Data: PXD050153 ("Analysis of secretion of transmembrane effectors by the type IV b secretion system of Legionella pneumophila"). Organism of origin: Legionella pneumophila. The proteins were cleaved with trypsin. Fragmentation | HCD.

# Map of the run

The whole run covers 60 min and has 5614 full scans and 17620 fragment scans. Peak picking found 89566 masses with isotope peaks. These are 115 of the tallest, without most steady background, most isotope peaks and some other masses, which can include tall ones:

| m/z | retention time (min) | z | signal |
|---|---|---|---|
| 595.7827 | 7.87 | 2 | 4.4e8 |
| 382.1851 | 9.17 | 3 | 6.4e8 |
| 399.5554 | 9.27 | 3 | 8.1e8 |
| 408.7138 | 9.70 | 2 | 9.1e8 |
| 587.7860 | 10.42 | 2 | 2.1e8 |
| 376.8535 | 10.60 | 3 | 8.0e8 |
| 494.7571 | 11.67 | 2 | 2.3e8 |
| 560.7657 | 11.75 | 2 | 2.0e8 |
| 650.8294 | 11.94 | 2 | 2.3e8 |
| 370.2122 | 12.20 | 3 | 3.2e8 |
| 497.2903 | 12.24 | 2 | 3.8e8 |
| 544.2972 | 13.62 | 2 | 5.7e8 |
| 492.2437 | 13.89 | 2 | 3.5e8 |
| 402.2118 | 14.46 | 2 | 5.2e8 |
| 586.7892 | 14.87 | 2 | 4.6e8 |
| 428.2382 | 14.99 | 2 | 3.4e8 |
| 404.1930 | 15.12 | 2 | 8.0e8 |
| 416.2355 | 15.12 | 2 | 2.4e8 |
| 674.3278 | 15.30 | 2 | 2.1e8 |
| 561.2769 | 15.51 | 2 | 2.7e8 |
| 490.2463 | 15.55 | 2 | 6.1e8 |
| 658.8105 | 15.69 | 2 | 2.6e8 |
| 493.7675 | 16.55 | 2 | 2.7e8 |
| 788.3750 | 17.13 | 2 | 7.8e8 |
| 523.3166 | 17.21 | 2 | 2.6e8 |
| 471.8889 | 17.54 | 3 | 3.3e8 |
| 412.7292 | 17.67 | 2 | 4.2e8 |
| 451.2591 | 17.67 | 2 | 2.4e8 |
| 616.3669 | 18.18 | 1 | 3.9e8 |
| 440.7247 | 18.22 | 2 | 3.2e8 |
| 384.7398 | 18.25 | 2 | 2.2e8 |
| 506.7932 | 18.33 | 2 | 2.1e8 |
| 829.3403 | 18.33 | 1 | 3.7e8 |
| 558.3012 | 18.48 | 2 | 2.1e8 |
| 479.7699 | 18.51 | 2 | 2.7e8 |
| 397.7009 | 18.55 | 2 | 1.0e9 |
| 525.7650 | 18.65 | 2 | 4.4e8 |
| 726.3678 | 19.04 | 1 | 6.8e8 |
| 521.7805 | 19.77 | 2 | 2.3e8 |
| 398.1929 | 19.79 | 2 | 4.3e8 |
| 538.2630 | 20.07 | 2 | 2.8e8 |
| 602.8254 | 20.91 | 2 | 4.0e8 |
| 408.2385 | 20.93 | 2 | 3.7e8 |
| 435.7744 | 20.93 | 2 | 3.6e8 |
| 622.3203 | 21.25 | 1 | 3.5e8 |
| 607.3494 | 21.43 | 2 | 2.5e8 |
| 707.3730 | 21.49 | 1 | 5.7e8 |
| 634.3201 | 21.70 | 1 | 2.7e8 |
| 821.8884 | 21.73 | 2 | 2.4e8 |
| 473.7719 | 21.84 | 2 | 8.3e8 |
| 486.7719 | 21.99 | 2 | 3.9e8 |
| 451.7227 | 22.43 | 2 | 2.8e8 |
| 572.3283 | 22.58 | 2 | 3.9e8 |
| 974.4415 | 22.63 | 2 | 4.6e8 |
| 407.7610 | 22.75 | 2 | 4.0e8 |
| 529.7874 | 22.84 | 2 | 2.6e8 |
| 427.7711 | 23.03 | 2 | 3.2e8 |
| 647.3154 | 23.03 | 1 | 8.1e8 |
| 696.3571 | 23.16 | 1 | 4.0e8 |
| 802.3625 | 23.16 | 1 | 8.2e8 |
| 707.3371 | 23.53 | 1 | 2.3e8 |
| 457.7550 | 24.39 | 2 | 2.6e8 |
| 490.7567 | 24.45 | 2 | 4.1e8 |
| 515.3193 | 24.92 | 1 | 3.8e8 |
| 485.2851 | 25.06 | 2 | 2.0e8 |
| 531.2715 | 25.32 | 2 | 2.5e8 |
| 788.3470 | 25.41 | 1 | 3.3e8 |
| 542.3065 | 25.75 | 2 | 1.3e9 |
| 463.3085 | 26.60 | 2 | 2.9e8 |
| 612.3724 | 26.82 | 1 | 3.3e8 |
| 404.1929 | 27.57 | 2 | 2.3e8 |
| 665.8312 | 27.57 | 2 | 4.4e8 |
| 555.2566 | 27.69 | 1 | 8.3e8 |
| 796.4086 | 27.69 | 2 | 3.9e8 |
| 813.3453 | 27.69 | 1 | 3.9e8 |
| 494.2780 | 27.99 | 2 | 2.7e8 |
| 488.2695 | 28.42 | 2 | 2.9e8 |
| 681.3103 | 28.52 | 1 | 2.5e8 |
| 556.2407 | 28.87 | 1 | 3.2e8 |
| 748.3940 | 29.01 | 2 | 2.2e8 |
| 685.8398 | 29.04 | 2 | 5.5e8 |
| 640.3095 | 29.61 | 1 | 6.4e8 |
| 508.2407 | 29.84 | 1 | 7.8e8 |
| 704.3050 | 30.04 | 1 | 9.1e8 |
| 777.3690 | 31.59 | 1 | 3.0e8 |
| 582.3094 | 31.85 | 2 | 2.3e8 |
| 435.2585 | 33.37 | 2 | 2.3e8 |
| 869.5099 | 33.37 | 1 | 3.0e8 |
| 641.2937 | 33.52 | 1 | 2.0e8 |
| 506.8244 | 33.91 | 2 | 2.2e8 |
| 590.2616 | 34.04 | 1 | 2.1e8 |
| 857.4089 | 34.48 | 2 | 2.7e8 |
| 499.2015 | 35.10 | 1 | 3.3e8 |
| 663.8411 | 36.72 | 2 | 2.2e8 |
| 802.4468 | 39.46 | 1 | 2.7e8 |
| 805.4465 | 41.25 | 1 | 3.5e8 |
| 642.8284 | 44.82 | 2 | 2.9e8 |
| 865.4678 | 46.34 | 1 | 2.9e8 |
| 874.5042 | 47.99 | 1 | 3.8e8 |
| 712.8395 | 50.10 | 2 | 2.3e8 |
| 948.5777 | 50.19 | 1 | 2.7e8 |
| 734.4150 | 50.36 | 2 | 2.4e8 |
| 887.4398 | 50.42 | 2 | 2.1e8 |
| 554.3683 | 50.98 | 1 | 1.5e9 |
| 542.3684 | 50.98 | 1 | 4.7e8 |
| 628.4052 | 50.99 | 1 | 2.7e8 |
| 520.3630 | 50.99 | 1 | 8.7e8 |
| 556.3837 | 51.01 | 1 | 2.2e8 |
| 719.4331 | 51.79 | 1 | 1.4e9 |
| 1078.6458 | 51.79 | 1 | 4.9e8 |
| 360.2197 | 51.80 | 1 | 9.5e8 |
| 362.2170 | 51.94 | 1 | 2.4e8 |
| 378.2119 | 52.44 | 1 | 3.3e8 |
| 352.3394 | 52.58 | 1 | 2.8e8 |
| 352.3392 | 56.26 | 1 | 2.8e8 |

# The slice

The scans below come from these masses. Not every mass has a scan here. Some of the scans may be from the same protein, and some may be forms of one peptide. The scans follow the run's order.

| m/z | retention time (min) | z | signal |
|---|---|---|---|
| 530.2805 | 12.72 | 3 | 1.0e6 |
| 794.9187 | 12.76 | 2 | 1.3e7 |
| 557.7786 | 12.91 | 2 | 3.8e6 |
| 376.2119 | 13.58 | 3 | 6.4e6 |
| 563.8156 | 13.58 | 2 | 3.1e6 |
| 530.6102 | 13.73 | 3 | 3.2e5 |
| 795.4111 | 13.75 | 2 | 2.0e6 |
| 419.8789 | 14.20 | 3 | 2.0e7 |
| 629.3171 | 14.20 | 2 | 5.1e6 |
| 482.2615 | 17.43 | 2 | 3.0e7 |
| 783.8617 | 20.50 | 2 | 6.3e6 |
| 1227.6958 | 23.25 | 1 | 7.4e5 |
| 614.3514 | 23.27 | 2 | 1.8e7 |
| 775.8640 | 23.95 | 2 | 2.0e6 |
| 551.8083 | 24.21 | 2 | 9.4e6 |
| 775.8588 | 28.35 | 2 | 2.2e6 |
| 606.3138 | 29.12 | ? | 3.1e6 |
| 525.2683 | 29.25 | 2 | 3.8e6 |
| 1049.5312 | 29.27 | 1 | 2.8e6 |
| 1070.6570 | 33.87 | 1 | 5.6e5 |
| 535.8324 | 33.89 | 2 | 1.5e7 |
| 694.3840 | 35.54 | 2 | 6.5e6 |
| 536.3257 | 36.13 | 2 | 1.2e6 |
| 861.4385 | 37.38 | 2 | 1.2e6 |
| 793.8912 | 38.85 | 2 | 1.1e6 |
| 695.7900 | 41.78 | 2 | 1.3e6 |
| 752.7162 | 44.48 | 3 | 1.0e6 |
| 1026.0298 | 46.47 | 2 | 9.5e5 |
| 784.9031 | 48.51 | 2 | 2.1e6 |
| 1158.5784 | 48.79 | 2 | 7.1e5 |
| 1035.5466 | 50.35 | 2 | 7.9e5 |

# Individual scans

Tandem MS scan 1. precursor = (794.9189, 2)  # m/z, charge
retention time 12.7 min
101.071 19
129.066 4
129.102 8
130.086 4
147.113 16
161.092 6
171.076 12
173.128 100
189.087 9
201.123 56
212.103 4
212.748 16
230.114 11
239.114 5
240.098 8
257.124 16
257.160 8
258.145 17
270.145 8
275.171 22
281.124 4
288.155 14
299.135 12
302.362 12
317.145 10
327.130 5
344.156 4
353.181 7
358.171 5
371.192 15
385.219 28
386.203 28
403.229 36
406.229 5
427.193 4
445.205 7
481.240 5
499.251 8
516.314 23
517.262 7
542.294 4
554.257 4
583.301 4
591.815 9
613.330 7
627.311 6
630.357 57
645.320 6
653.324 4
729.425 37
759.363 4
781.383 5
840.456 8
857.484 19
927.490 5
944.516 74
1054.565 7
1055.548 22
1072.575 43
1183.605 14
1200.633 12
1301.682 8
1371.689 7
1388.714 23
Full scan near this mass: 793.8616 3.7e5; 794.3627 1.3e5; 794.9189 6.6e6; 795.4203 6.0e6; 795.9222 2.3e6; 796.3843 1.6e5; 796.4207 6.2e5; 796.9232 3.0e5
Assigned peaks:
y1	147.113
y2	275.171
y3	403.229
y4	516.314
y5	630.357
y6	729.425
y7	857.484
y8	944.516
y9	1072.575
y10	1200.633
y11	1301.682
y12	1388.714
b2	201.123
b3	288.155
b5	517.262
b6	645.320
y1-18	129.102
y1-17	130.086
y2-18	257.160
y2-17	258.145
y3-18	385.219
y3-17	386.203
y5-17	613.330
y7-17	840.456
y8-17	927.490
y9-18	1054.565
y9-17	1055.548
y10-17	1183.605
y10-18^2+	591.815
y12-17	1371.689
b3-18	270.145
b4-18	371.192
b5-18	499.251
b6-18	627.311
a2	173.128
internal ST-28	161.092
internal ST-18	171.076
internal ST	189.087
internal TQ-18	212.103
internal TQ	230.114
internal QQ	257.124
internal STQ-18	299.135
internal STQ	317.145
internal QQS	344.156
internal TQQ	358.171
internal STQQ	445.205
Q immonium	101.071
Peptide call: TVSTQQSQVNIQQK
Probability correct: 0.99

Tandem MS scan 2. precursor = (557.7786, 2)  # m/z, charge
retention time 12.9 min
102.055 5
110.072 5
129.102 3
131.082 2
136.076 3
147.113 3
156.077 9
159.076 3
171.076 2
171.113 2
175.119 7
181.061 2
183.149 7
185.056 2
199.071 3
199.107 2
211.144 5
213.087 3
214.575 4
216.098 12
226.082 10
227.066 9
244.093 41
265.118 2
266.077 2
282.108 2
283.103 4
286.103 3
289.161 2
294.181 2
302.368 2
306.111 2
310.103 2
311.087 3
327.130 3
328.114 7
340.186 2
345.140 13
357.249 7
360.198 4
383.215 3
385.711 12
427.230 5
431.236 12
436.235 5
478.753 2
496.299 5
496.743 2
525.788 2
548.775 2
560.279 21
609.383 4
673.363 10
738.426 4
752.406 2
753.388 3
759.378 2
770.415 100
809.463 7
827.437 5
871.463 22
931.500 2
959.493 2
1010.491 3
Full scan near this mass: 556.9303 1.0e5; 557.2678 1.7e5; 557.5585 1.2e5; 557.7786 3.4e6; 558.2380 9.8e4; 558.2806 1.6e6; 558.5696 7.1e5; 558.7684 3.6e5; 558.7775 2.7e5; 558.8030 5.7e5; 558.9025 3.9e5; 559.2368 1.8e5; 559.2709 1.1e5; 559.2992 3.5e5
Assigned peaks:
y1	175.119
y2	289.161
y3	360.198
y4	431.236
y5	560.279
y6	673.363
y7	770.415
y7^2+	385.711
y8	871.463
y8^2+	436.235
b2	244.093
b3	345.140
y7-18	752.406
y7-17	753.388
y8-18^2+	427.230
b2-18	226.082
b2-17	227.066
b3-18	327.130
b3-17	328.114
a2	216.098
parent-18^2+	548.775
internal TP-28	171.113
internal PI-28	183.149
internal TP	199.107
internal PI	211.144
internal PIE	340.186
E immonium	102.055
Peptide call: NETPIEAANR
Probability correct: 0.99

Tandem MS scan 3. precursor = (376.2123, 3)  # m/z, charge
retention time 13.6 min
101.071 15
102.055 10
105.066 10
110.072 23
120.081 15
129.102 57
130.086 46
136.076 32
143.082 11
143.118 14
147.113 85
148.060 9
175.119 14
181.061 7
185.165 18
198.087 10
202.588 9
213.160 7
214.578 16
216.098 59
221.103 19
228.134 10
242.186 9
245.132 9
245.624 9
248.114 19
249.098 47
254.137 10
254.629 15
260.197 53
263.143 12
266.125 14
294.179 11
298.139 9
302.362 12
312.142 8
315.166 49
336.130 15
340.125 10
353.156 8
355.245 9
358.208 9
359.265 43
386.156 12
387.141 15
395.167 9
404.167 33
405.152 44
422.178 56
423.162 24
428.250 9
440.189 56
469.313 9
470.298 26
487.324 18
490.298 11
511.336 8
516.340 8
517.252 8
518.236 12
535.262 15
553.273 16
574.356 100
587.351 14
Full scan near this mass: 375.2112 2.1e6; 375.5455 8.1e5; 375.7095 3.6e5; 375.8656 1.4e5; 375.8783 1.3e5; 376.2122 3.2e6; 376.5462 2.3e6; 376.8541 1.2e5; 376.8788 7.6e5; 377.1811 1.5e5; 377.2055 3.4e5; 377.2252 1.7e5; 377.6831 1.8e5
Assigned peaks:
y1	147.113
y2	260.197
y3	359.265
y4	487.324
y5	574.356
b2	266.125
b3	353.156
b4	440.189
b5	553.273
y1-18	129.102
y1-17	130.086
y2-18	242.186
y4-18	469.313
y4-17	470.298
b2-18	248.114
b2-17	249.098
b3-17	336.130
b4-18	422.178
b4-17	423.162
b5-18	535.262
b6-17^2+	312.142
a1	101.071
internal VI-28	185.165
internal SQ-18	198.087
internal VI	213.160
internal SQ	216.098
internal QV	228.134
internal SQV	315.166
internal ISQV	428.250
H immonium	110.072
Peptide call: QHSSISQVIK
Probability correct: 0.99

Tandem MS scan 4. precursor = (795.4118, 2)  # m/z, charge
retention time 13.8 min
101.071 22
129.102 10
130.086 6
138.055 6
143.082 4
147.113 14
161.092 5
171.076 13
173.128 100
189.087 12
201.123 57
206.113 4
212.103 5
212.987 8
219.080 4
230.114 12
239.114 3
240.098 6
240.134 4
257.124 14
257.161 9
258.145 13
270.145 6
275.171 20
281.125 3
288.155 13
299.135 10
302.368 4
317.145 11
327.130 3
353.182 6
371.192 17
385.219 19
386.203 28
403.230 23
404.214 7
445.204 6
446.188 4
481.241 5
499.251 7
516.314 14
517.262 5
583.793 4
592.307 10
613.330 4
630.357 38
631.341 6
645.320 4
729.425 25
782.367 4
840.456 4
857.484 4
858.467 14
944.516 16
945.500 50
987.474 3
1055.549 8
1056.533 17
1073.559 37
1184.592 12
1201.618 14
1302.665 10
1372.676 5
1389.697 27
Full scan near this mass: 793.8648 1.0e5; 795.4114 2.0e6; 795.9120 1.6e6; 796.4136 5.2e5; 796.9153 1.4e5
Compared with scan 1, this peptide measures about 0.99 Da heavier. The peaks in common include scan 1's b5, b6, y1, y2, y3, y4, y5 and y6. Moved by the same mass: that scan's y7 to 858.467, y8 to 945.500, y9 to 1073.559, y10 to 1201.618, y11 to 1302.665.
Assigned peaks:
y1	147.113
y2	275.171
y3	403.230
y4	516.314
y5	630.357
y6	729.425
y7	858.467
y8	945.500
y9	1073.559
y10	1201.618
y11	1302.665
y12	1389.697
b2	201.123
b3	288.155
b5	517.262
b6	645.320
y1-18	129.102
y1-17	130.086
y2-18	257.161
y2-17	258.145
y3-18	385.219
y3-17	386.203
y5-17	613.330
y9-18	1055.549
y9-17	1056.533
y10-17	1184.592
y10-18^2+	592.307
y12-17	1372.676
b3-18	270.145
b4-18	371.192
b5-18	499.251
a2	173.128
internal ST-28	161.092
internal ST-18	171.076
internal ST	189.087
internal TQ-18	212.103
internal TQ	230.114
internal QQ	257.124
internal STQ-18	299.135
internal STQ	317.145
internal STQQ	445.204
Q immonium	101.071
Peptide call: TVSTQQSQ(+0.98)VNIQQK
Probability correct: 0.95

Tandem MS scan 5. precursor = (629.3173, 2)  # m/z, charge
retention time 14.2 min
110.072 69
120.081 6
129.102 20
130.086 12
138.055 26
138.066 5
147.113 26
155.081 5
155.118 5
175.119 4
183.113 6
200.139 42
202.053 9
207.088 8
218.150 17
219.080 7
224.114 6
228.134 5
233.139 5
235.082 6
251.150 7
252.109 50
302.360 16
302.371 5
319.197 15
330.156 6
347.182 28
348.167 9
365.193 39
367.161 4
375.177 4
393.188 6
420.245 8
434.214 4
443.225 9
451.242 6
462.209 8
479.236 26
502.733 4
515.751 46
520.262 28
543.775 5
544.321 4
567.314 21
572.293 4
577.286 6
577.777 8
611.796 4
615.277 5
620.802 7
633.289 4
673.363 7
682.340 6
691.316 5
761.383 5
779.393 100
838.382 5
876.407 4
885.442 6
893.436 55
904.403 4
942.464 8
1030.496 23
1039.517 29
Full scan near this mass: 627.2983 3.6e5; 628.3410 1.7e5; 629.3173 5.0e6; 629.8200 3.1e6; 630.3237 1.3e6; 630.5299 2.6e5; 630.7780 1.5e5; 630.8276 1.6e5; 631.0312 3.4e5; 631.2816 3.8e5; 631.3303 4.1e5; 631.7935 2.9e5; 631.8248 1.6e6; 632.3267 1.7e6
Assigned peaks:
y1	147.113
y2	218.150
y3	319.197
y4	420.245
y5	567.314
y6	682.340
y7	779.393
y8	893.436
y9	1030.496
y9^2+	515.751
y10^2+	572.293
b2	228.134
b3	365.193
b4	479.236
b6	691.316
b7	838.382
y1-18	129.102
y1-17	130.086
y7-18	761.383
y8-17	876.407
b3-18	347.182
b3-17	348.167
b4-17	462.209
a2	200.139
a4	451.242
parent-17^2+	620.802
internal HN-28	224.114
internal LH	251.150
internal HN	252.109
internal PDFTTA	633.289
H immonium	110.072
F immonium	120.081
Peptide call: NLHNPDFTTAK
Probability correct: 0.99

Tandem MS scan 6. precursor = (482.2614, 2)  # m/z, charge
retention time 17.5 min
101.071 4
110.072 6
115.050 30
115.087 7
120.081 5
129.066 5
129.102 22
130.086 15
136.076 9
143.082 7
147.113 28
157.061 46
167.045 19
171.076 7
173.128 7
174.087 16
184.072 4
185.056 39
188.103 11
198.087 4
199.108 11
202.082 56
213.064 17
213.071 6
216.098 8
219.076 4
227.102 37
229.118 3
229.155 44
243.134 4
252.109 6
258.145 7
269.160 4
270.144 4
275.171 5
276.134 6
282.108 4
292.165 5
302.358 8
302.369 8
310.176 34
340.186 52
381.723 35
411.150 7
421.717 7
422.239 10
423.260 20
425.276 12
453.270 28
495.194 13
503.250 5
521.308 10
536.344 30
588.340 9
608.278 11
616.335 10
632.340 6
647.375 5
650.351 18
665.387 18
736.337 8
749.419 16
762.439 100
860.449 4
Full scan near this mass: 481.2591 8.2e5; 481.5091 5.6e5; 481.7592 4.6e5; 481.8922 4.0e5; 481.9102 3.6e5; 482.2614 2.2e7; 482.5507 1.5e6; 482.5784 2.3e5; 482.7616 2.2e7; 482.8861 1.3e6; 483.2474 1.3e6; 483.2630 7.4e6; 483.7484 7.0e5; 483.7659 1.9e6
Assigned peaks:
y1	147.113
y2	310.176
y3	423.260
y4	536.344
y5	665.387
y6	762.439
y6^2+	381.723
b2	202.082
y1-18	129.102
y1-17	130.086
y2-18	292.165
y5-18	647.375
b2-18	184.072
b2-17	185.056
b3-17	282.108
b4-17	411.150
a2	174.087
internal PE-28	199.108
internal PE	227.102
internal EI	243.134
internal PEI	340.186
internal PEII	453.270
internal PEIIY	616.335
Y immonium	136.076
Peptide call: SNPEIIYK
Probability correct: 0.98
Another precursor seems to contribute: NTVEVFQK, 2+, precursor 482.76. Ions: b2 216.098, y2 275.171, y3 422.239, y4 521.308, y5 650.351, y6 749.419

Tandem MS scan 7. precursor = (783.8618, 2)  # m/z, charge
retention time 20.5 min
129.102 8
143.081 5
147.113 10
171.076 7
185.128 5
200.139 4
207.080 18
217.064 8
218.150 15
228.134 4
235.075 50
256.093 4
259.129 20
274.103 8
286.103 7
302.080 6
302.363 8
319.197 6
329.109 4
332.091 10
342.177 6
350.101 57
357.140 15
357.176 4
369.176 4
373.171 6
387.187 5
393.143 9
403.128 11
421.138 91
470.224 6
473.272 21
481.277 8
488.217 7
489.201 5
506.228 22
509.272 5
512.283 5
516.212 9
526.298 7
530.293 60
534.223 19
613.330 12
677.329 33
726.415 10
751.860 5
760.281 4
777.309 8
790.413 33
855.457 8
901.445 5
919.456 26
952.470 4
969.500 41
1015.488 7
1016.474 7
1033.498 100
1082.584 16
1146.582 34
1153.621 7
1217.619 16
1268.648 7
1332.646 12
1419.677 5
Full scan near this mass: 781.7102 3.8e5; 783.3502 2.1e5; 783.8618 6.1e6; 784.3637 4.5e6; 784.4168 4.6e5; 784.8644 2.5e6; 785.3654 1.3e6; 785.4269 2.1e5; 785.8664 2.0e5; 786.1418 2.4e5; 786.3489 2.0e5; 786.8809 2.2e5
Assigned peaks:
y1	147.113
y2	218.150
y3	319.197
y5	473.272
y6	530.293
y7	677.329
y8	790.413
y9	919.456
y10	1033.498
y11	1146.582
y12	1217.619
y13	1332.646
y14	1419.677
b2	235.075
b3	350.101
b4	421.138
b5	534.223
b7	777.309
y1-18	129.102
y2-18	200.139
y6-18	512.283
y7-64	613.330
y8-64	726.415
y9-64	855.457
y9-18	901.445
y10-64	969.500
y10-18	1015.488
y10-17	1016.474
y11-64	1082.584
y12-64	1153.621
y13-64	1268.648
b2-64	171.076
b2-18	217.064
b3-64	286.103
b3-18	332.091
b4-64	357.140
b4-18	403.128
b5-64	470.224
b5-18	516.212
b7-17	760.281
a2	207.080
a4	393.143
a5	506.228
parent-64^2+	751.860
internal AI	185.128
internal IN	228.134
internal SDA-18	256.093
internal SDA	274.103
internal INE	357.176
internal SDAI	387.187
Peptide call: M(+15.99)SDAINELM(+15.99)GPGTAK
Probability correct: 0.99

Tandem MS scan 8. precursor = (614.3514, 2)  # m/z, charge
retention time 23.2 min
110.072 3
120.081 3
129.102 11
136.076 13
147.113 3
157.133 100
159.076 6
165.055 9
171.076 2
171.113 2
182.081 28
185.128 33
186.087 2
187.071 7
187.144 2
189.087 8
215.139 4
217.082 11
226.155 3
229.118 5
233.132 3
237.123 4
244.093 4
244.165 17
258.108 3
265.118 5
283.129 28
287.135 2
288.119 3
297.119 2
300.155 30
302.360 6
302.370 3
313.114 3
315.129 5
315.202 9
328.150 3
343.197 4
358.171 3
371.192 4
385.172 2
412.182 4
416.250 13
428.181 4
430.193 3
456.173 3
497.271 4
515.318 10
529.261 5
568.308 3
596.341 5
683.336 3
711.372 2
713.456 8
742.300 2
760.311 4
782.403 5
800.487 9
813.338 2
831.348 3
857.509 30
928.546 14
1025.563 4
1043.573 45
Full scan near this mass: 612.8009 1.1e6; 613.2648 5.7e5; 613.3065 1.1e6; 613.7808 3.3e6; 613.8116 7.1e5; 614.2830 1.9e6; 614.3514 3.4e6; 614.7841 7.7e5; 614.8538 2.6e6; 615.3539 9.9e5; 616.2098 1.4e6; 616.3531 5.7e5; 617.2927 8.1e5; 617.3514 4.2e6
Assigned peaks:
y1	147.113
y2	244.165
y3	315.202
y4	416.250
y5	515.318
y7	713.456
y8	800.487
y9	857.509
y10	928.546
y11	1043.573
b2	185.128
b3	300.155
b4	371.192
y1-18	129.102
y2-18	226.155
y11-18	1025.563
a2	157.133
a4	343.197
internal DA-28	159.076
internal DA	187.071
internal ID	229.118
internal DAG	244.093
Peptide call: AIDAGSVVVTAPK
Probability correct: 0.99

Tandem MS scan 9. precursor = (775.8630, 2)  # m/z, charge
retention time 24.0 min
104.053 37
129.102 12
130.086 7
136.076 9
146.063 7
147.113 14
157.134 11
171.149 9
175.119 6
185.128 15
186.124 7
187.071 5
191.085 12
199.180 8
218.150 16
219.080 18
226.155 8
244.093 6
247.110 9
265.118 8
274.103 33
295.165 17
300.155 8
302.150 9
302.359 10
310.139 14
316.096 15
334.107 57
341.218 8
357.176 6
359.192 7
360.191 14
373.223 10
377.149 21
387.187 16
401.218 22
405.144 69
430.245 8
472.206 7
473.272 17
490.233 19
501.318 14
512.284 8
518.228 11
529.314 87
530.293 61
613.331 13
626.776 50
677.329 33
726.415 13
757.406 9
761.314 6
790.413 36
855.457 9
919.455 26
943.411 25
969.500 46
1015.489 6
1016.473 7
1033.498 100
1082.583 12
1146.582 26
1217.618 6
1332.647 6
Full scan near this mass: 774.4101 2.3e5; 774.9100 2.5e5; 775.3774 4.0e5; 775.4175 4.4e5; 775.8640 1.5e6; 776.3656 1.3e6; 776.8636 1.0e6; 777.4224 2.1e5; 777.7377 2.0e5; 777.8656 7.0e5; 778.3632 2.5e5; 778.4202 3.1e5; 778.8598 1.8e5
Against scan 7, this peptide measures about 16.00 Da lighter. Recurring here: scan 7's y6, y7, y8, y9, y10, y11, y12 and y13. Moved by the same mass: scan 7's b2 to 219.080, b3 to 334.107, b4 to 405.144, b5 to 518.228, b7 to 761.314.
Assigned peaks:
y1	147.113
y2	218.150
y5	473.272
y6	530.293
y7	677.329
y8	790.413
y9	919.455
y10	1033.498
y11	1146.582
y12	1217.618
y13	1332.647
b2	219.080
b3	334.107
b4	405.144
b5	518.228
b7	761.314
y1-18	129.102
y1-17	130.086
y4-17	359.192
y6-18	512.284
y7-64	613.331
y8-64	726.415
y9-64	855.457
y10-64	969.500
y10-18	1015.489
y10-17	1016.473
y11-64	1082.583
b3-18	316.096
a2	191.085
a4	377.149
a5	490.233
internal AI-28	157.134
internal AI	185.128
internal DA	187.071
internal NE	244.093
internal SDA	274.103
internal DAI	300.155
internal INE	357.176
internal SDAI	387.187
M immonium	104.053
Peptide call: MSDAINELM(+15.99)GPGTAK
Probability correct: 0.99

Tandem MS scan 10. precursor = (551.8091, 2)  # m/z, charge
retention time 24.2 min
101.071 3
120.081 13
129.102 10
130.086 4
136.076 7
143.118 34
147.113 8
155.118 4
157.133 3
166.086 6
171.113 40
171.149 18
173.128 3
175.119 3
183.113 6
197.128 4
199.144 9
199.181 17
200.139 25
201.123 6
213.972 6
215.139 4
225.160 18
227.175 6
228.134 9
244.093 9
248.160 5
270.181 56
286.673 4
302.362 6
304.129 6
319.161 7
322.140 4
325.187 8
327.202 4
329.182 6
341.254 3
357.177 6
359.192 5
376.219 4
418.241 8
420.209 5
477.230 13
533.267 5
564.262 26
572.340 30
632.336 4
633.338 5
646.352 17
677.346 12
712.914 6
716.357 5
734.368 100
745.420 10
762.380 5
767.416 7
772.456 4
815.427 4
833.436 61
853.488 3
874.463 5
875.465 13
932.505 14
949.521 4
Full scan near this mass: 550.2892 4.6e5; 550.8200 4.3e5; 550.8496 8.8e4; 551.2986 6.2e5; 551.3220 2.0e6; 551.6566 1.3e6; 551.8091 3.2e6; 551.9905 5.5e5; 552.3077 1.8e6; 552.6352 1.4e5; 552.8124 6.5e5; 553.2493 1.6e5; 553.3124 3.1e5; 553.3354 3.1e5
Assigned peaks:
y1	147.113
y3	319.161
y4	420.209
y5	477.230
y6	564.262
y7	677.346
y8	734.368
y9	833.436
y10	932.505
b2	171.113
b3	270.181
y1-18	129.102
y1-17	130.086
y8-18	716.357
y9-18	815.427
a2	143.118
internal VV-28	171.149
internal LS-28	173.128
internal LS-18	183.113
internal VV	199.144
internal LS	201.123
internal LSGT	359.192
Peptide call: GLVVGLSGTGDK
Probability correct: 0.99

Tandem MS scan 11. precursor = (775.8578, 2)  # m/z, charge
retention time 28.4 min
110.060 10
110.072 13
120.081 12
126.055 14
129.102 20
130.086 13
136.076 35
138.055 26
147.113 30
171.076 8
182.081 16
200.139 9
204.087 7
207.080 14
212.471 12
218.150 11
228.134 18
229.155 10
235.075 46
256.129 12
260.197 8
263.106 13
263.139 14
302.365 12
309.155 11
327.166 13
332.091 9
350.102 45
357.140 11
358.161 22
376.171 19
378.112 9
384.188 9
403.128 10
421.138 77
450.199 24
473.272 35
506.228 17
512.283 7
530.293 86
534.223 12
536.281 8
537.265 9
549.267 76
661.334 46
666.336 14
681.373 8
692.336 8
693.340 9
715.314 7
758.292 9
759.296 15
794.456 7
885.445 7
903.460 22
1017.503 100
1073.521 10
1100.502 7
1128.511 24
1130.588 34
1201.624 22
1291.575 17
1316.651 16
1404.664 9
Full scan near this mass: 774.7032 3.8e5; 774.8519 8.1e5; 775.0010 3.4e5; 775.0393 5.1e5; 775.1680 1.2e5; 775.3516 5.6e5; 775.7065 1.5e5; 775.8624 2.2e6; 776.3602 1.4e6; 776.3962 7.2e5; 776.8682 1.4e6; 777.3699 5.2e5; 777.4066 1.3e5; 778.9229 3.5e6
Same precursor as scan 9, but 4 min later. A modification may sit on another residue here, which would move the fragments between the two sites. The peaks in common include scan 9's y1, y2, y5 and y6.
Assigned peaks:
y1	147.113
y2	218.150
y5	473.272
y6	530.293
y7	661.334
y9	903.460
y10	1017.503
y11	1130.588
y12	1201.624
y13	1316.651
b2	235.075
b3	350.102
b4	421.138
b5	534.223
y1-18	129.102
y1-17	130.086
y2-18	200.139
y6-18	512.283
y9-18	885.445
y14-18^2+	693.340
b2-64	171.076
b3-18	332.091
b4-64	357.140
b4-18	403.128
b7-18	759.296
a2	207.080
a5	506.228
internal IN	228.134
internal PGT	256.129
internal PGTA	327.166
Peptide call: M(+15.99)SDAINELMGPGTAK
Probability correct: 0.90

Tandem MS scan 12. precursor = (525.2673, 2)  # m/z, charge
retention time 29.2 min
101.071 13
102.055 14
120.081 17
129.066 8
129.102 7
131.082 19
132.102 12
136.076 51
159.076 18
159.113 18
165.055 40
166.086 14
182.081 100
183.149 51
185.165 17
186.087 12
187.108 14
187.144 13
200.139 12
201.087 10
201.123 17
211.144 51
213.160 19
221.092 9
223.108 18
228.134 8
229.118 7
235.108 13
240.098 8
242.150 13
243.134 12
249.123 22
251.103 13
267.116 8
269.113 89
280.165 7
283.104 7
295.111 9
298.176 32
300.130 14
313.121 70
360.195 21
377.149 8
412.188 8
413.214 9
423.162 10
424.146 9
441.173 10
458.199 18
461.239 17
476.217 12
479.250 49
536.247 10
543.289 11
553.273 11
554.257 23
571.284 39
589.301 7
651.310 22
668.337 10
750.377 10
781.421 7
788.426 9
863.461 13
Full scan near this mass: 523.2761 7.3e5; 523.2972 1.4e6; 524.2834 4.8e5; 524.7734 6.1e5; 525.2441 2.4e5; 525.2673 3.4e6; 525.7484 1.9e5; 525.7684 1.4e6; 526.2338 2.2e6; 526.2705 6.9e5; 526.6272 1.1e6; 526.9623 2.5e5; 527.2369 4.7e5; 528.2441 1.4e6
Assigned peaks:
y1	182.081
y2	269.113
y4	479.250
b2	159.076
b5	458.199
b6	571.284
b7	668.337
b8	781.421
y2-18	251.103
y4-18	461.239
b5-17	441.173
b6-18	553.273
b6-17	554.257
b7-17	651.310
a2	131.082
a6	543.289
internal PLS-18	280.165
internal PLS	298.176
internal GQN	300.130
internal GQNI	413.214
Q immonium	101.071
Y immonium	136.076
Peptide call: SAGQNIPLSY
Probability correct: 0.99

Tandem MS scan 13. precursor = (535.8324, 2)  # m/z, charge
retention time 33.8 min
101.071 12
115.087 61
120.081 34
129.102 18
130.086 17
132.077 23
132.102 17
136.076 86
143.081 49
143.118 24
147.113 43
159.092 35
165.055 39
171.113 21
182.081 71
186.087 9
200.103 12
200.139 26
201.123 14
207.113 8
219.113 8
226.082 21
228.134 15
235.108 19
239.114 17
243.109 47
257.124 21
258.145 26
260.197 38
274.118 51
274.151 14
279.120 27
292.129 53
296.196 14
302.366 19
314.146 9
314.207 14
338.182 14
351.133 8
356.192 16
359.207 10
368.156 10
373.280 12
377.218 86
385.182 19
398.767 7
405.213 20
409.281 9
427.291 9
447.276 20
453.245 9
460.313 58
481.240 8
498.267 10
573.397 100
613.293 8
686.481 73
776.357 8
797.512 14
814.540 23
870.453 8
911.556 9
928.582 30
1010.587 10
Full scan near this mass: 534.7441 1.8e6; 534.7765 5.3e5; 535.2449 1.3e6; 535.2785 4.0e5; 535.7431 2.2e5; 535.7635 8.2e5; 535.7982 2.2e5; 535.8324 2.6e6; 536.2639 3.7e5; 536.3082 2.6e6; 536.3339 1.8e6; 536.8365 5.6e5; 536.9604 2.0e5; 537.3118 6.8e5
Assigned peaks:
y1	147.113
y2	260.197
y3	373.280
y4	460.313
y5	573.397
y6	686.481
y7	814.540
y8	928.582
b2	143.081
b3	257.124
b4	385.182
b5	498.267
y1-18	129.102
y1-17	130.086
y7-17	797.512
y7-18^2+	398.767
y8-17	911.556
b3-18	239.114
b4-17	368.156
b5-17	481.240
a2	115.087
internal IIS-18	296.196
internal ANQ	314.146
internal IIS	314.207
internal NQI	356.192
internal IISI	427.291
Q immonium	101.071
Peptide call: AANQIISILK
Probability correct: 0.99

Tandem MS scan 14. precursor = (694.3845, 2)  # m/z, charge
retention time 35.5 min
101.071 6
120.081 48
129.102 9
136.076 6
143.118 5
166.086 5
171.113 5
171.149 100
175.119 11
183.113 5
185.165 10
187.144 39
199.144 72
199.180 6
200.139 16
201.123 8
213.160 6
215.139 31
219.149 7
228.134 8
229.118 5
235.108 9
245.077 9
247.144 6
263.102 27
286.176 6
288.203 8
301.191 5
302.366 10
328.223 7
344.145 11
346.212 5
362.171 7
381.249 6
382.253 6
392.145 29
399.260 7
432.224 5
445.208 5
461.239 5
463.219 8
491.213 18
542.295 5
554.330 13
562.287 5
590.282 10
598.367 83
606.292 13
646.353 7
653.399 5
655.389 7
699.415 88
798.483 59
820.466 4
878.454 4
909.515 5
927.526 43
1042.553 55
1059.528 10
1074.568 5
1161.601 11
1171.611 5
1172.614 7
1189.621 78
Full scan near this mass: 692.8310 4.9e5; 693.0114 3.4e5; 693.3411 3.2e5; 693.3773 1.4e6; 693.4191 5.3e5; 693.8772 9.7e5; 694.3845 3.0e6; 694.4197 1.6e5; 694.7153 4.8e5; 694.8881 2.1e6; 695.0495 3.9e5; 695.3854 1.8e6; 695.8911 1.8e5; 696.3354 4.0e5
Assigned peaks:
y1	175.119
y2	288.203
y5	598.367
y6	699.415
y7	798.483
y8	927.526
y9	1042.553
y10	1189.621
b2	199.144
b3	346.212
b4	461.239
b5	590.282
y8-18	909.515
y10-18	1171.611
a2	171.149
a5	562.287
internal VT-18	183.113
internal VL-28	185.165
internal VT	201.123
internal VL	213.160
internal VF-28	219.149
internal EV	229.118
internal FD-28	235.108
internal DE	245.077
internal VF	247.144
internal FD	263.102
internal DEV	344.145
internal VFD	362.171
internal FDE	392.145
internal VFDE	491.213
F immonium	120.081
y10-18 13C	1172.614
Peptide call: VVFDEVTPNVLR
Probability correct: 0.99

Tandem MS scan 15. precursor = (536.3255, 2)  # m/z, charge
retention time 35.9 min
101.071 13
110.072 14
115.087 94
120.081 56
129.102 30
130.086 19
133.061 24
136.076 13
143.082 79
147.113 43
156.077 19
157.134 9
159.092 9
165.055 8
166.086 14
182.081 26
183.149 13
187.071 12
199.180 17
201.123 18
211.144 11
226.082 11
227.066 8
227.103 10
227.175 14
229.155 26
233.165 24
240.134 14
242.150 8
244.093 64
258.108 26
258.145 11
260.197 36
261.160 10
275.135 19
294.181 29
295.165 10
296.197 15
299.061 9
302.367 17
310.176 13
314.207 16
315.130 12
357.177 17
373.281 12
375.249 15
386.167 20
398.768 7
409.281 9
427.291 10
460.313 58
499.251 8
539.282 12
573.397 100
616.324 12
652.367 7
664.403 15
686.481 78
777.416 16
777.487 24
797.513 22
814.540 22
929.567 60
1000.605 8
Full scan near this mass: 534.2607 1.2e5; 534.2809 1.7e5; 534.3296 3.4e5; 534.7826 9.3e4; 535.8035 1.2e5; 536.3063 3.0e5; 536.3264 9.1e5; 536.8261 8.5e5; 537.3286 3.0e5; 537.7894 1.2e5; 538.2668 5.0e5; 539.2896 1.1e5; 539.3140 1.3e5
Compared with scan 13, the neutral mass is about 0.99 Da heavier. Recurring here: that scan's b2, y1, y2, y3, y4, y5, y6 and y7. Shifted by that mass: that scan's b3 to 258.108, b4 to 386.167, b5 to 499.251, y8 to 929.567.
Assigned peaks:
y1	147.113
y2	260.197
y3	373.281
y4	460.313
y5	573.397
y6	686.481
y7	814.540
y8	929.567
y9	1000.605
b2	143.082
b3	258.108
b4	386.167
b5	499.251
y1-18	129.102
y1-17	130.086
y7-17	797.513
y7-18^2+	398.768
a2	115.087
internal AN(+0.98)	187.071
internal II-28	199.180
internal IS	201.123
internal II	227.175
internal QI	242.150
internal N(+0.98)Q	244.093
internal IIS-18	296.197
internal IIS	314.207
internal AN(+0.98)Q	315.130
internal N(+0.98)QI	357.177
internal IISI	427.291
Q immonium	101.071
Peptide call: AAN(+0.98)QIISILK
Probability correct: 0.99

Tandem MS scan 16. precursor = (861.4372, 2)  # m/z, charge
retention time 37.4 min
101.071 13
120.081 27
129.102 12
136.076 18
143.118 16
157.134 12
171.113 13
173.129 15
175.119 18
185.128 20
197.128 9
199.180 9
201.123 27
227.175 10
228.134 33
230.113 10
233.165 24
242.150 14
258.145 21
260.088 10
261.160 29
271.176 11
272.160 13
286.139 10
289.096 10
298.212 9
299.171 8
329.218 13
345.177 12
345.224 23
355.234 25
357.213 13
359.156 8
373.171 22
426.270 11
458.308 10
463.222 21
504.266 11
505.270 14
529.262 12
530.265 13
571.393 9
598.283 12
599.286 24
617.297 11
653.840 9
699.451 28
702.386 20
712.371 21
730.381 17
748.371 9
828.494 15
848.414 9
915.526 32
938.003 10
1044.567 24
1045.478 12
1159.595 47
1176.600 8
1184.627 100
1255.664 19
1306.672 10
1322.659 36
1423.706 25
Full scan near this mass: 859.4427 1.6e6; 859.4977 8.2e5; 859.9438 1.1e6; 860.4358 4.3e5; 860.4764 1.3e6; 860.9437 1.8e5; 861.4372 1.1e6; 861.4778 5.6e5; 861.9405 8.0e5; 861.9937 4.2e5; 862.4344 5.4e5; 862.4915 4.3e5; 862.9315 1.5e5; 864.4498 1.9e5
Assigned peaks:
y1	175.119
y3	345.224
y4	458.308
y5	571.393
y7	699.451
y8	828.494
y9	915.526
y10	1044.567
y11	1159.595
y12	1322.659
y13	1423.706
b2	171.113
b3	228.134
b4	299.171
y2-17	271.176
a2	143.118
internal GAT	230.113
internal LGA	242.150
internal ALL	298.212
internal GALL	355.234
Y immonium	136.076
Peptide call: GLGATYDESEGALLGIR
Probability correct: 0.99

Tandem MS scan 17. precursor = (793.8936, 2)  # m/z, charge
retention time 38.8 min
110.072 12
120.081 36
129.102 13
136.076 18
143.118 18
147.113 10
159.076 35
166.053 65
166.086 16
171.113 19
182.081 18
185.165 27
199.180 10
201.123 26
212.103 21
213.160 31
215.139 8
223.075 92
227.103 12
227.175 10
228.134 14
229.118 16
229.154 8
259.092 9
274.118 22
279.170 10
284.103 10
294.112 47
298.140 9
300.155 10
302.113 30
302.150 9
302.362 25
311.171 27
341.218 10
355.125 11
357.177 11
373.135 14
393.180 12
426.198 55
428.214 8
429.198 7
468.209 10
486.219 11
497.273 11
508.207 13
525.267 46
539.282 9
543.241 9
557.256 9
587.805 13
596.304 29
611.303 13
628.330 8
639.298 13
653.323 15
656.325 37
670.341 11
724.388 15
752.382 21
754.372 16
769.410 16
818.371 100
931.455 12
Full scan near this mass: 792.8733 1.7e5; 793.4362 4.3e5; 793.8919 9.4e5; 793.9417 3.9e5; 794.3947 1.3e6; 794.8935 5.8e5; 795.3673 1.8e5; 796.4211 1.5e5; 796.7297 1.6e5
Assigned peaks:
y1	166.053
y2	223.075
y3	294.112
y4	393.180
y5	508.207
y8	818.371
y9	931.455
b2	171.113
b3	300.155
b4	429.198
b5	543.241
b6	656.325
b7	769.410
y2-64	159.076
y8-64	754.372
b6-17	639.298
b7-17	752.382
a2	143.118
a6	628.330
internal VAG	228.134
internal PNV	311.171
internal NLL	341.218
internal EEN-18	355.125
internal ENL	357.177
internal EEN	373.135
internal PNVD	426.198
internal NVDV	428.214
internal EENL	486.219
internal PNVDV	525.267
internal PNVDVA	596.304
Peptide call: AVEENLLPNVDVAGM(+15.99)
Probability correct: 0.99

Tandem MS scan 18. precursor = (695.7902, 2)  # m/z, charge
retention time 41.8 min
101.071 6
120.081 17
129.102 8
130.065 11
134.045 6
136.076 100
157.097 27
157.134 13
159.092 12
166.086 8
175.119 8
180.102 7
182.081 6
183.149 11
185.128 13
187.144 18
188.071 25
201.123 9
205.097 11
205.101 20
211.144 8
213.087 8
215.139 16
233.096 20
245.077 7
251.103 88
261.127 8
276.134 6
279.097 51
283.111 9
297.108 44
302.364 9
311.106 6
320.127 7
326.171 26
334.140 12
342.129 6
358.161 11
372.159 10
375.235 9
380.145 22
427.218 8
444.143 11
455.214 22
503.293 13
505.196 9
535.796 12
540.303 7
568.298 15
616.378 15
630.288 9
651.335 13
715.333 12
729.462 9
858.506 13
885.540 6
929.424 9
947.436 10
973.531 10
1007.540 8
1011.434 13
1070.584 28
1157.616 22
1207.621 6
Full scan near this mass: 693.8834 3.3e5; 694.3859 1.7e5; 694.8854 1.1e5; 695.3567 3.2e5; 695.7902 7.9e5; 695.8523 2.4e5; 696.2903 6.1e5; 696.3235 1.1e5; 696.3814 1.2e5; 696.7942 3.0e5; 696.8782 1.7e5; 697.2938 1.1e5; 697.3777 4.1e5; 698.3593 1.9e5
Assigned peaks:
y1	134.045
y2	297.108
y3	444.143
y8	1011.434
b2	279.097
b3	380.145
b8	947.436
b8-18	929.424
a2	251.103
internal PLD	326.171
internal LDE	358.161
internal TPLD	427.218
internal PLDE	455.214
internal DELM(+15.99)	505.196
internal PLDEL	568.298
internal PLDELM(+15.99)	715.333
Y immonium	136.076
Peptide call: DYTPLDELM(+15.99)YD
Probability correct: 0.99

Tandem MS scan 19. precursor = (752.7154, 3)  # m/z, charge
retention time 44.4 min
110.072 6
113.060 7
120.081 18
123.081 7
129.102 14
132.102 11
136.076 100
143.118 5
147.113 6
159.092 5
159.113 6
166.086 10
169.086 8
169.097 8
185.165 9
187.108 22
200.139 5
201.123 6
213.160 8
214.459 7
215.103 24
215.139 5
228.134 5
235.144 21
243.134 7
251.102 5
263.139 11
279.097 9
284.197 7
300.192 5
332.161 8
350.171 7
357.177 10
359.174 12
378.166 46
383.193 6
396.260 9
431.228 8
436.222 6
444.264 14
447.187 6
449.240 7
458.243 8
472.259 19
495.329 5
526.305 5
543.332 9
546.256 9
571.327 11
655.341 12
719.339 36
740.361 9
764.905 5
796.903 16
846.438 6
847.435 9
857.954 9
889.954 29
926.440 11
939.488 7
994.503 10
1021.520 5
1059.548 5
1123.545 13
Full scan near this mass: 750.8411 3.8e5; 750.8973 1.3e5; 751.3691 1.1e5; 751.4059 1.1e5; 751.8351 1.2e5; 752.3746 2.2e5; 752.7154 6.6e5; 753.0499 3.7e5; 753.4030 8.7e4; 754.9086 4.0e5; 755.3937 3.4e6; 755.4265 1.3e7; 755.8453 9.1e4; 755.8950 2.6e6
Assigned peaks:
y1	147.113
y4	436.222
y7	719.339
y8	847.435
y9	994.503
y10	1123.545
y13^2+	740.361
y14^2+	796.903
y15^2+	846.438
y16^2+	889.954
y17^2+	939.488
b2	215.103
b3	378.166
y1-18	129.102
y2-18	200.139
y2-17	201.123
y7-64	655.341
y10-64	1059.548
y14-64^2+	764.905
y16-64^2+	857.954
b5-18	546.256
a2	187.108
a3	350.171
internal VL-28	185.165
internal VL	213.160
internal LE-28	215.139
internal NI	228.134
internal YV-28	235.144
internal LE	243.134
internal DY-28	251.102
internal YV	263.139
internal DY	279.097
internal SVL	300.192
internal LEN	357.177
internal YVSV	449.240
F immonium	120.081
Y immonium	136.076
Peptide call: VDYVSVLENIEFKPGEAM(+15.99)AK at M+1
Probability correct: 0.99

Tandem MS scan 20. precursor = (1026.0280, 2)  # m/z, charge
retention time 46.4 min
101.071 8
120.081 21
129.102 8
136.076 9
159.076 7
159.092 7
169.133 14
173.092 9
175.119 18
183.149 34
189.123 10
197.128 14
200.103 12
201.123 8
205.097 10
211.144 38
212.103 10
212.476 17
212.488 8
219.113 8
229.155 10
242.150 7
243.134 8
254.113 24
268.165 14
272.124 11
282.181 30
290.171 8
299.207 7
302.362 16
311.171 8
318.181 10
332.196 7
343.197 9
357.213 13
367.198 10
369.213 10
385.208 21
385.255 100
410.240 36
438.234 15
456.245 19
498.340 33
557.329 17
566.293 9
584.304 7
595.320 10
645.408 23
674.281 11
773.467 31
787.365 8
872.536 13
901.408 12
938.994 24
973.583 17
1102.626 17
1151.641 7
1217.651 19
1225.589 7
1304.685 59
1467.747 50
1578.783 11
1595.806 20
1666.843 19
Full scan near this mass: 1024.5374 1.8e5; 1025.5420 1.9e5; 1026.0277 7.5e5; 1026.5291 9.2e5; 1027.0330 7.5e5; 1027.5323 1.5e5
Assigned peaks:
y1	175.119
y3	385.255
y4	498.340
y5	645.408
y6	773.467
y7	872.536
y8	973.583
y9	1102.626
y10	1217.651
y11	1304.685
y12	1467.747
y13	1595.806
y14	1666.843
y16^2+	938.994
b3	272.124
b4	385.208
b5	456.245
b6	584.304
y13-17	1578.783
b3-18	254.113
b4-18	367.198
b5-18	438.234
b6-18	566.293
a4	357.213
internal PL-28	183.149
internal AQ	200.103
internal TV	201.123
internal PL	211.144
internal PLA	282.181
internal SPLA	369.213
internal PLAQ	410.240
Q immonium	101.071
F immonium	120.081
Y immonium	136.076
Peptide call: SSPLAQYSDETVQFLPLR
Probability correct: 0.99

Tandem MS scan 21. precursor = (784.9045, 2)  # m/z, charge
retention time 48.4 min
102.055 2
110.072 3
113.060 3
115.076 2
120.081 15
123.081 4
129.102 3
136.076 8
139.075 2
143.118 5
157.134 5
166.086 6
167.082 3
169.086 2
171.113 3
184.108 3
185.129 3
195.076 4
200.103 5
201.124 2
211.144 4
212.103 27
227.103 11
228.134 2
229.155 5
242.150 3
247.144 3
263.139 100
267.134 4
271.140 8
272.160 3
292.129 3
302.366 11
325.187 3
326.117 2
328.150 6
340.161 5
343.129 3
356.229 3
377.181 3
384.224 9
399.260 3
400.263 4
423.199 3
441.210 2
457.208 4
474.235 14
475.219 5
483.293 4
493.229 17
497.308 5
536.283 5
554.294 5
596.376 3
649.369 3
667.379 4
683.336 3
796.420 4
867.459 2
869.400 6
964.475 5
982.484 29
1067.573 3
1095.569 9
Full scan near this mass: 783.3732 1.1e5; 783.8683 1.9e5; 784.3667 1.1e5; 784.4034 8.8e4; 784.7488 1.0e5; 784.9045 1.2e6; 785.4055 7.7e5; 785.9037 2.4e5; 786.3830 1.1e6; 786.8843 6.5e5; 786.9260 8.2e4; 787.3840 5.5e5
Assigned peaks:
y1	166.086
y2	263.139
y3	377.181
y4	474.235
b2	211.144
b3	325.187
b6	554.294
b7	667.379
b8	796.420
b9	867.459
b10	982.484
b11	1095.569
y4-17	457.208
b6-18	536.283
b7-18	649.369
b10-18	964.475
a11	1067.573
internal PN-28	184.108
internal PN	212.103
internal PNGA	340.161
internal PNGAT	441.210
E immonium	102.055
F immonium	120.081
Peptide call: IPNGATIEADIPNPF
Probability correct: 0.99

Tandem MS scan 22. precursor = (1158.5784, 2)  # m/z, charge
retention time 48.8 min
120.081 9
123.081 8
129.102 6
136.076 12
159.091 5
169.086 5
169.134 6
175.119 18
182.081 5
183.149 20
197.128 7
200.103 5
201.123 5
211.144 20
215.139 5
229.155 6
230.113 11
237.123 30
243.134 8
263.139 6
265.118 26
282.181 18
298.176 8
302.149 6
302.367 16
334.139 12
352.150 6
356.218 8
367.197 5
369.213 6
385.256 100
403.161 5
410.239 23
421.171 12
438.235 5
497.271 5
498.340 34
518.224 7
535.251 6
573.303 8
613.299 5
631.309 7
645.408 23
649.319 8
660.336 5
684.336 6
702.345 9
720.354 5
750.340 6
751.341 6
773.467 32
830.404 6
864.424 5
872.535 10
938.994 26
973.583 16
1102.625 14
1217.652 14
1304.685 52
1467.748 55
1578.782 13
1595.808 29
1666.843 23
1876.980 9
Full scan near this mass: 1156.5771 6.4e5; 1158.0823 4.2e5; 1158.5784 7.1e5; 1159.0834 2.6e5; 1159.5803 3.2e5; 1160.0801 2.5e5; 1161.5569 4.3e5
Assigned peaks:
y1	175.119
y3	385.256
y4	498.340
y5	645.408
y6	773.467
y7	872.535
y8	973.583
y9	1102.625
y10	1217.652
y11	1304.685
y12	1467.748
y13	1595.808
y14	1666.843
y16	1876.980
y16^2+	938.994
b2	265.118
b3	352.150
b6	649.319
b7	720.354
y13-17	1578.782
b3-18	334.139
b4-18	421.171
b5-18	518.224
b6-18	631.309
b7-18	702.345
b8-18	830.404
a2	237.123
internal PL-28	183.149
internal AQ	200.103
internal TV	201.123
internal PL	211.144
internal PLA	282.181
internal SPL	298.176
internal SPLA	369.213
internal PLAQ	410.239
internal PLAQY	573.303
internal PLAQYS	660.336
F immonium	120.081
Y immonium	136.076
Peptide call: TYSSPLAQYSDETVQFLPLR at M+1
Probability correct: 0.99

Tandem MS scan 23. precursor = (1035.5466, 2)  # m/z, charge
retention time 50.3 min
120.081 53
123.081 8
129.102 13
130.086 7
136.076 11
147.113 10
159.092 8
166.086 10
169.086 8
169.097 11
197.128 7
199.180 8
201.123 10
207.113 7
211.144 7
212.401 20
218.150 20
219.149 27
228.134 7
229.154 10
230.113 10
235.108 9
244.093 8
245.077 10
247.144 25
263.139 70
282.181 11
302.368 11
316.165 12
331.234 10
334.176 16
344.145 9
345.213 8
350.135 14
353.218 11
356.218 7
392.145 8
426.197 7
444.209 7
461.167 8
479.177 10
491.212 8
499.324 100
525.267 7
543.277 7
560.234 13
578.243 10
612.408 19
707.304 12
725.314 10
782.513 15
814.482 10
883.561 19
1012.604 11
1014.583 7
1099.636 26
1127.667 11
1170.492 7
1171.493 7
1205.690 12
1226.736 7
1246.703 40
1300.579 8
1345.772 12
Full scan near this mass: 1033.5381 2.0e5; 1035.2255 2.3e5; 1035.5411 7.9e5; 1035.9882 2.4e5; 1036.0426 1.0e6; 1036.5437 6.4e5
Assigned peaks:
y1	147.113
y2	218.150
y3	331.234
y5	499.324
y6	612.408
y8	782.513
y9	883.561
y10	1012.604
y11	1099.636
y12	1246.703
y13	1345.772
b2	247.144
b3	334.176
b6	725.314
y1-18	129.102
y1-17	130.086
y2-17	201.123
b3-18	316.165
b6-18	707.304
a2	219.149
internal PA	169.097
internal SF-28	207.113
internal LP	211.144
internal SF	235.108
internal DE	245.077
internal LPA	282.181
internal DEV	344.145
internal SFD	350.135
internal PAIA	353.218
internal FDE	392.145
internal SFDE	479.177
internal FDEV	491.212
F immonium	120.081
Peptide call: FVSFDEVFSETGLLPAIAK
Probability correct: 0.99

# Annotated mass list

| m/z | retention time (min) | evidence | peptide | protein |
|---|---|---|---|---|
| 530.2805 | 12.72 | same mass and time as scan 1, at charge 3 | TVSTQQSQVNIQQK | flgI |
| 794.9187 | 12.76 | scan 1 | TVSTQQSQVNIQQK | flgI |
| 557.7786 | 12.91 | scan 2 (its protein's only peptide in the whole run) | NETPIEAANR | nudE (rests on one peptide) |
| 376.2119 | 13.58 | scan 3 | QHSSISQVIK | ABC transporter substrate-binding protein (A0AAN5PKB6) |
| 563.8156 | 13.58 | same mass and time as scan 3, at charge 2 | QHSSISQVIK | ABC transporter substrate-binding protein (A0AAN5PKB6) |
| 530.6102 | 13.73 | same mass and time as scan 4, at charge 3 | TVSTQQSQ(+0.98)VNIQQK | flgI |
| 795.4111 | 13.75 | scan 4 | TVSTQQSQ(+0.98)VNIQQK | flgI |
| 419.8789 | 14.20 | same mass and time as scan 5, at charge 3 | NLHNPDFTTAK | flgI |
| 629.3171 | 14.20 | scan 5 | NLHNPDFTTAK | flgI |
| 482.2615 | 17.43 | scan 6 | SNPEIIYK | ABC transporter substrate-binding protein (A0AAN5PKB6) |
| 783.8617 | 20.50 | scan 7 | M(+15.99)SDAINELM(+15.99)GPGTAK | flgI |
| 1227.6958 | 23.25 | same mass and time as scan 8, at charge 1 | AIDAGSVVVTAPK | flgI |
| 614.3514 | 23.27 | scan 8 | AIDAGSVVVTAPK | flgI |
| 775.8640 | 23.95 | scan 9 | MSDAINELM(+15.99)GPGTAK | flgI |
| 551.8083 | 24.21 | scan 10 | GLVVGLSGTGDK | flgI |
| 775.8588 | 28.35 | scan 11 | M(+15.99)SDAINELMGPGTAK | flgI |
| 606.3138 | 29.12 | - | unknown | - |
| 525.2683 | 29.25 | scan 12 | SAGQNIPLSY | ABC transporter substrate-binding protein (A0AAN5PKB6) |
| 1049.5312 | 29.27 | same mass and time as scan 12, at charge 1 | SAGQNIPLSY | ABC transporter substrate-binding protein (A0AAN5PKB6) |
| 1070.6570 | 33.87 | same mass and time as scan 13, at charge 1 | AANQIISILK | ABC transporter substrate-binding protein (A0AAN5PKB6) |
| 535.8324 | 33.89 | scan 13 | AANQIISILK | ABC transporter substrate-binding protein (A0AAN5PKB6) |
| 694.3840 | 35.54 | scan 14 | VVFDEVTPNVLR | icmS |
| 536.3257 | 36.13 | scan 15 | AAN(+0.98)QIISILK | ABC transporter substrate-binding protein (A0AAN5PKB6) |
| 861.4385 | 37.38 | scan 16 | GLGATYDESEGALLGIR | icmS |
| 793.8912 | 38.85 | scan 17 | AVEENLLPNVDVAGM(+15.99) | ABC transporter substrate-binding protein (A0AAN5PKB6) |
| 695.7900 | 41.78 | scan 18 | DYTPLDELM(+15.99)YD | icmS |
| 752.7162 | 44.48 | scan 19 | VDYVSVLENIEFKPGEAM(+15.99)AK at M+1 | flgI |
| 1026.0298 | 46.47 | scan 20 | SSPLAQYSDETVQFLPLR | ABC transporter substrate-binding protein (A0AAN5PKB6) |
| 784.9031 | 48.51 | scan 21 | IPNGATIEADIPNPF | flgI |
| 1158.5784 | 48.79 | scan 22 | TYSSPLAQYSDETVQFLPLR at M+1 | ABC transporter substrate-binding protein (A0AAN5PKB6) |
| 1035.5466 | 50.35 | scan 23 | FVSFDEVFSETGLLPAIAK | icmS |

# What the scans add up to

- Scans 1, 4, 5, 7, 8, 9, 10, 11, 19 and 21: 7 peptides of Flagellar P-ring protein (flgI, Q5ZW64). These scans cover residues 43-54, 168-182, 191-201, 203-230, 236-255 and 304-317 of its 367 residues.
- Scans 3, 6, 12, 13, 15, 17, 20 and 22: 7 peptides of ABC transporter substrate-binding protein (JBJ86_11130, A0AAN5PKB6). These scans cover residues 32-41, 49-71, 103-122, 139-148 and 182-191 of its 202 residues.
- Scans 14, 16, 18 and 23: 4 peptides of Type 4 adapter protein IcmS (icmS, Q5ZYD0). These scans cover residues 26-44, 57-85 and 104-114 of its 114 residues.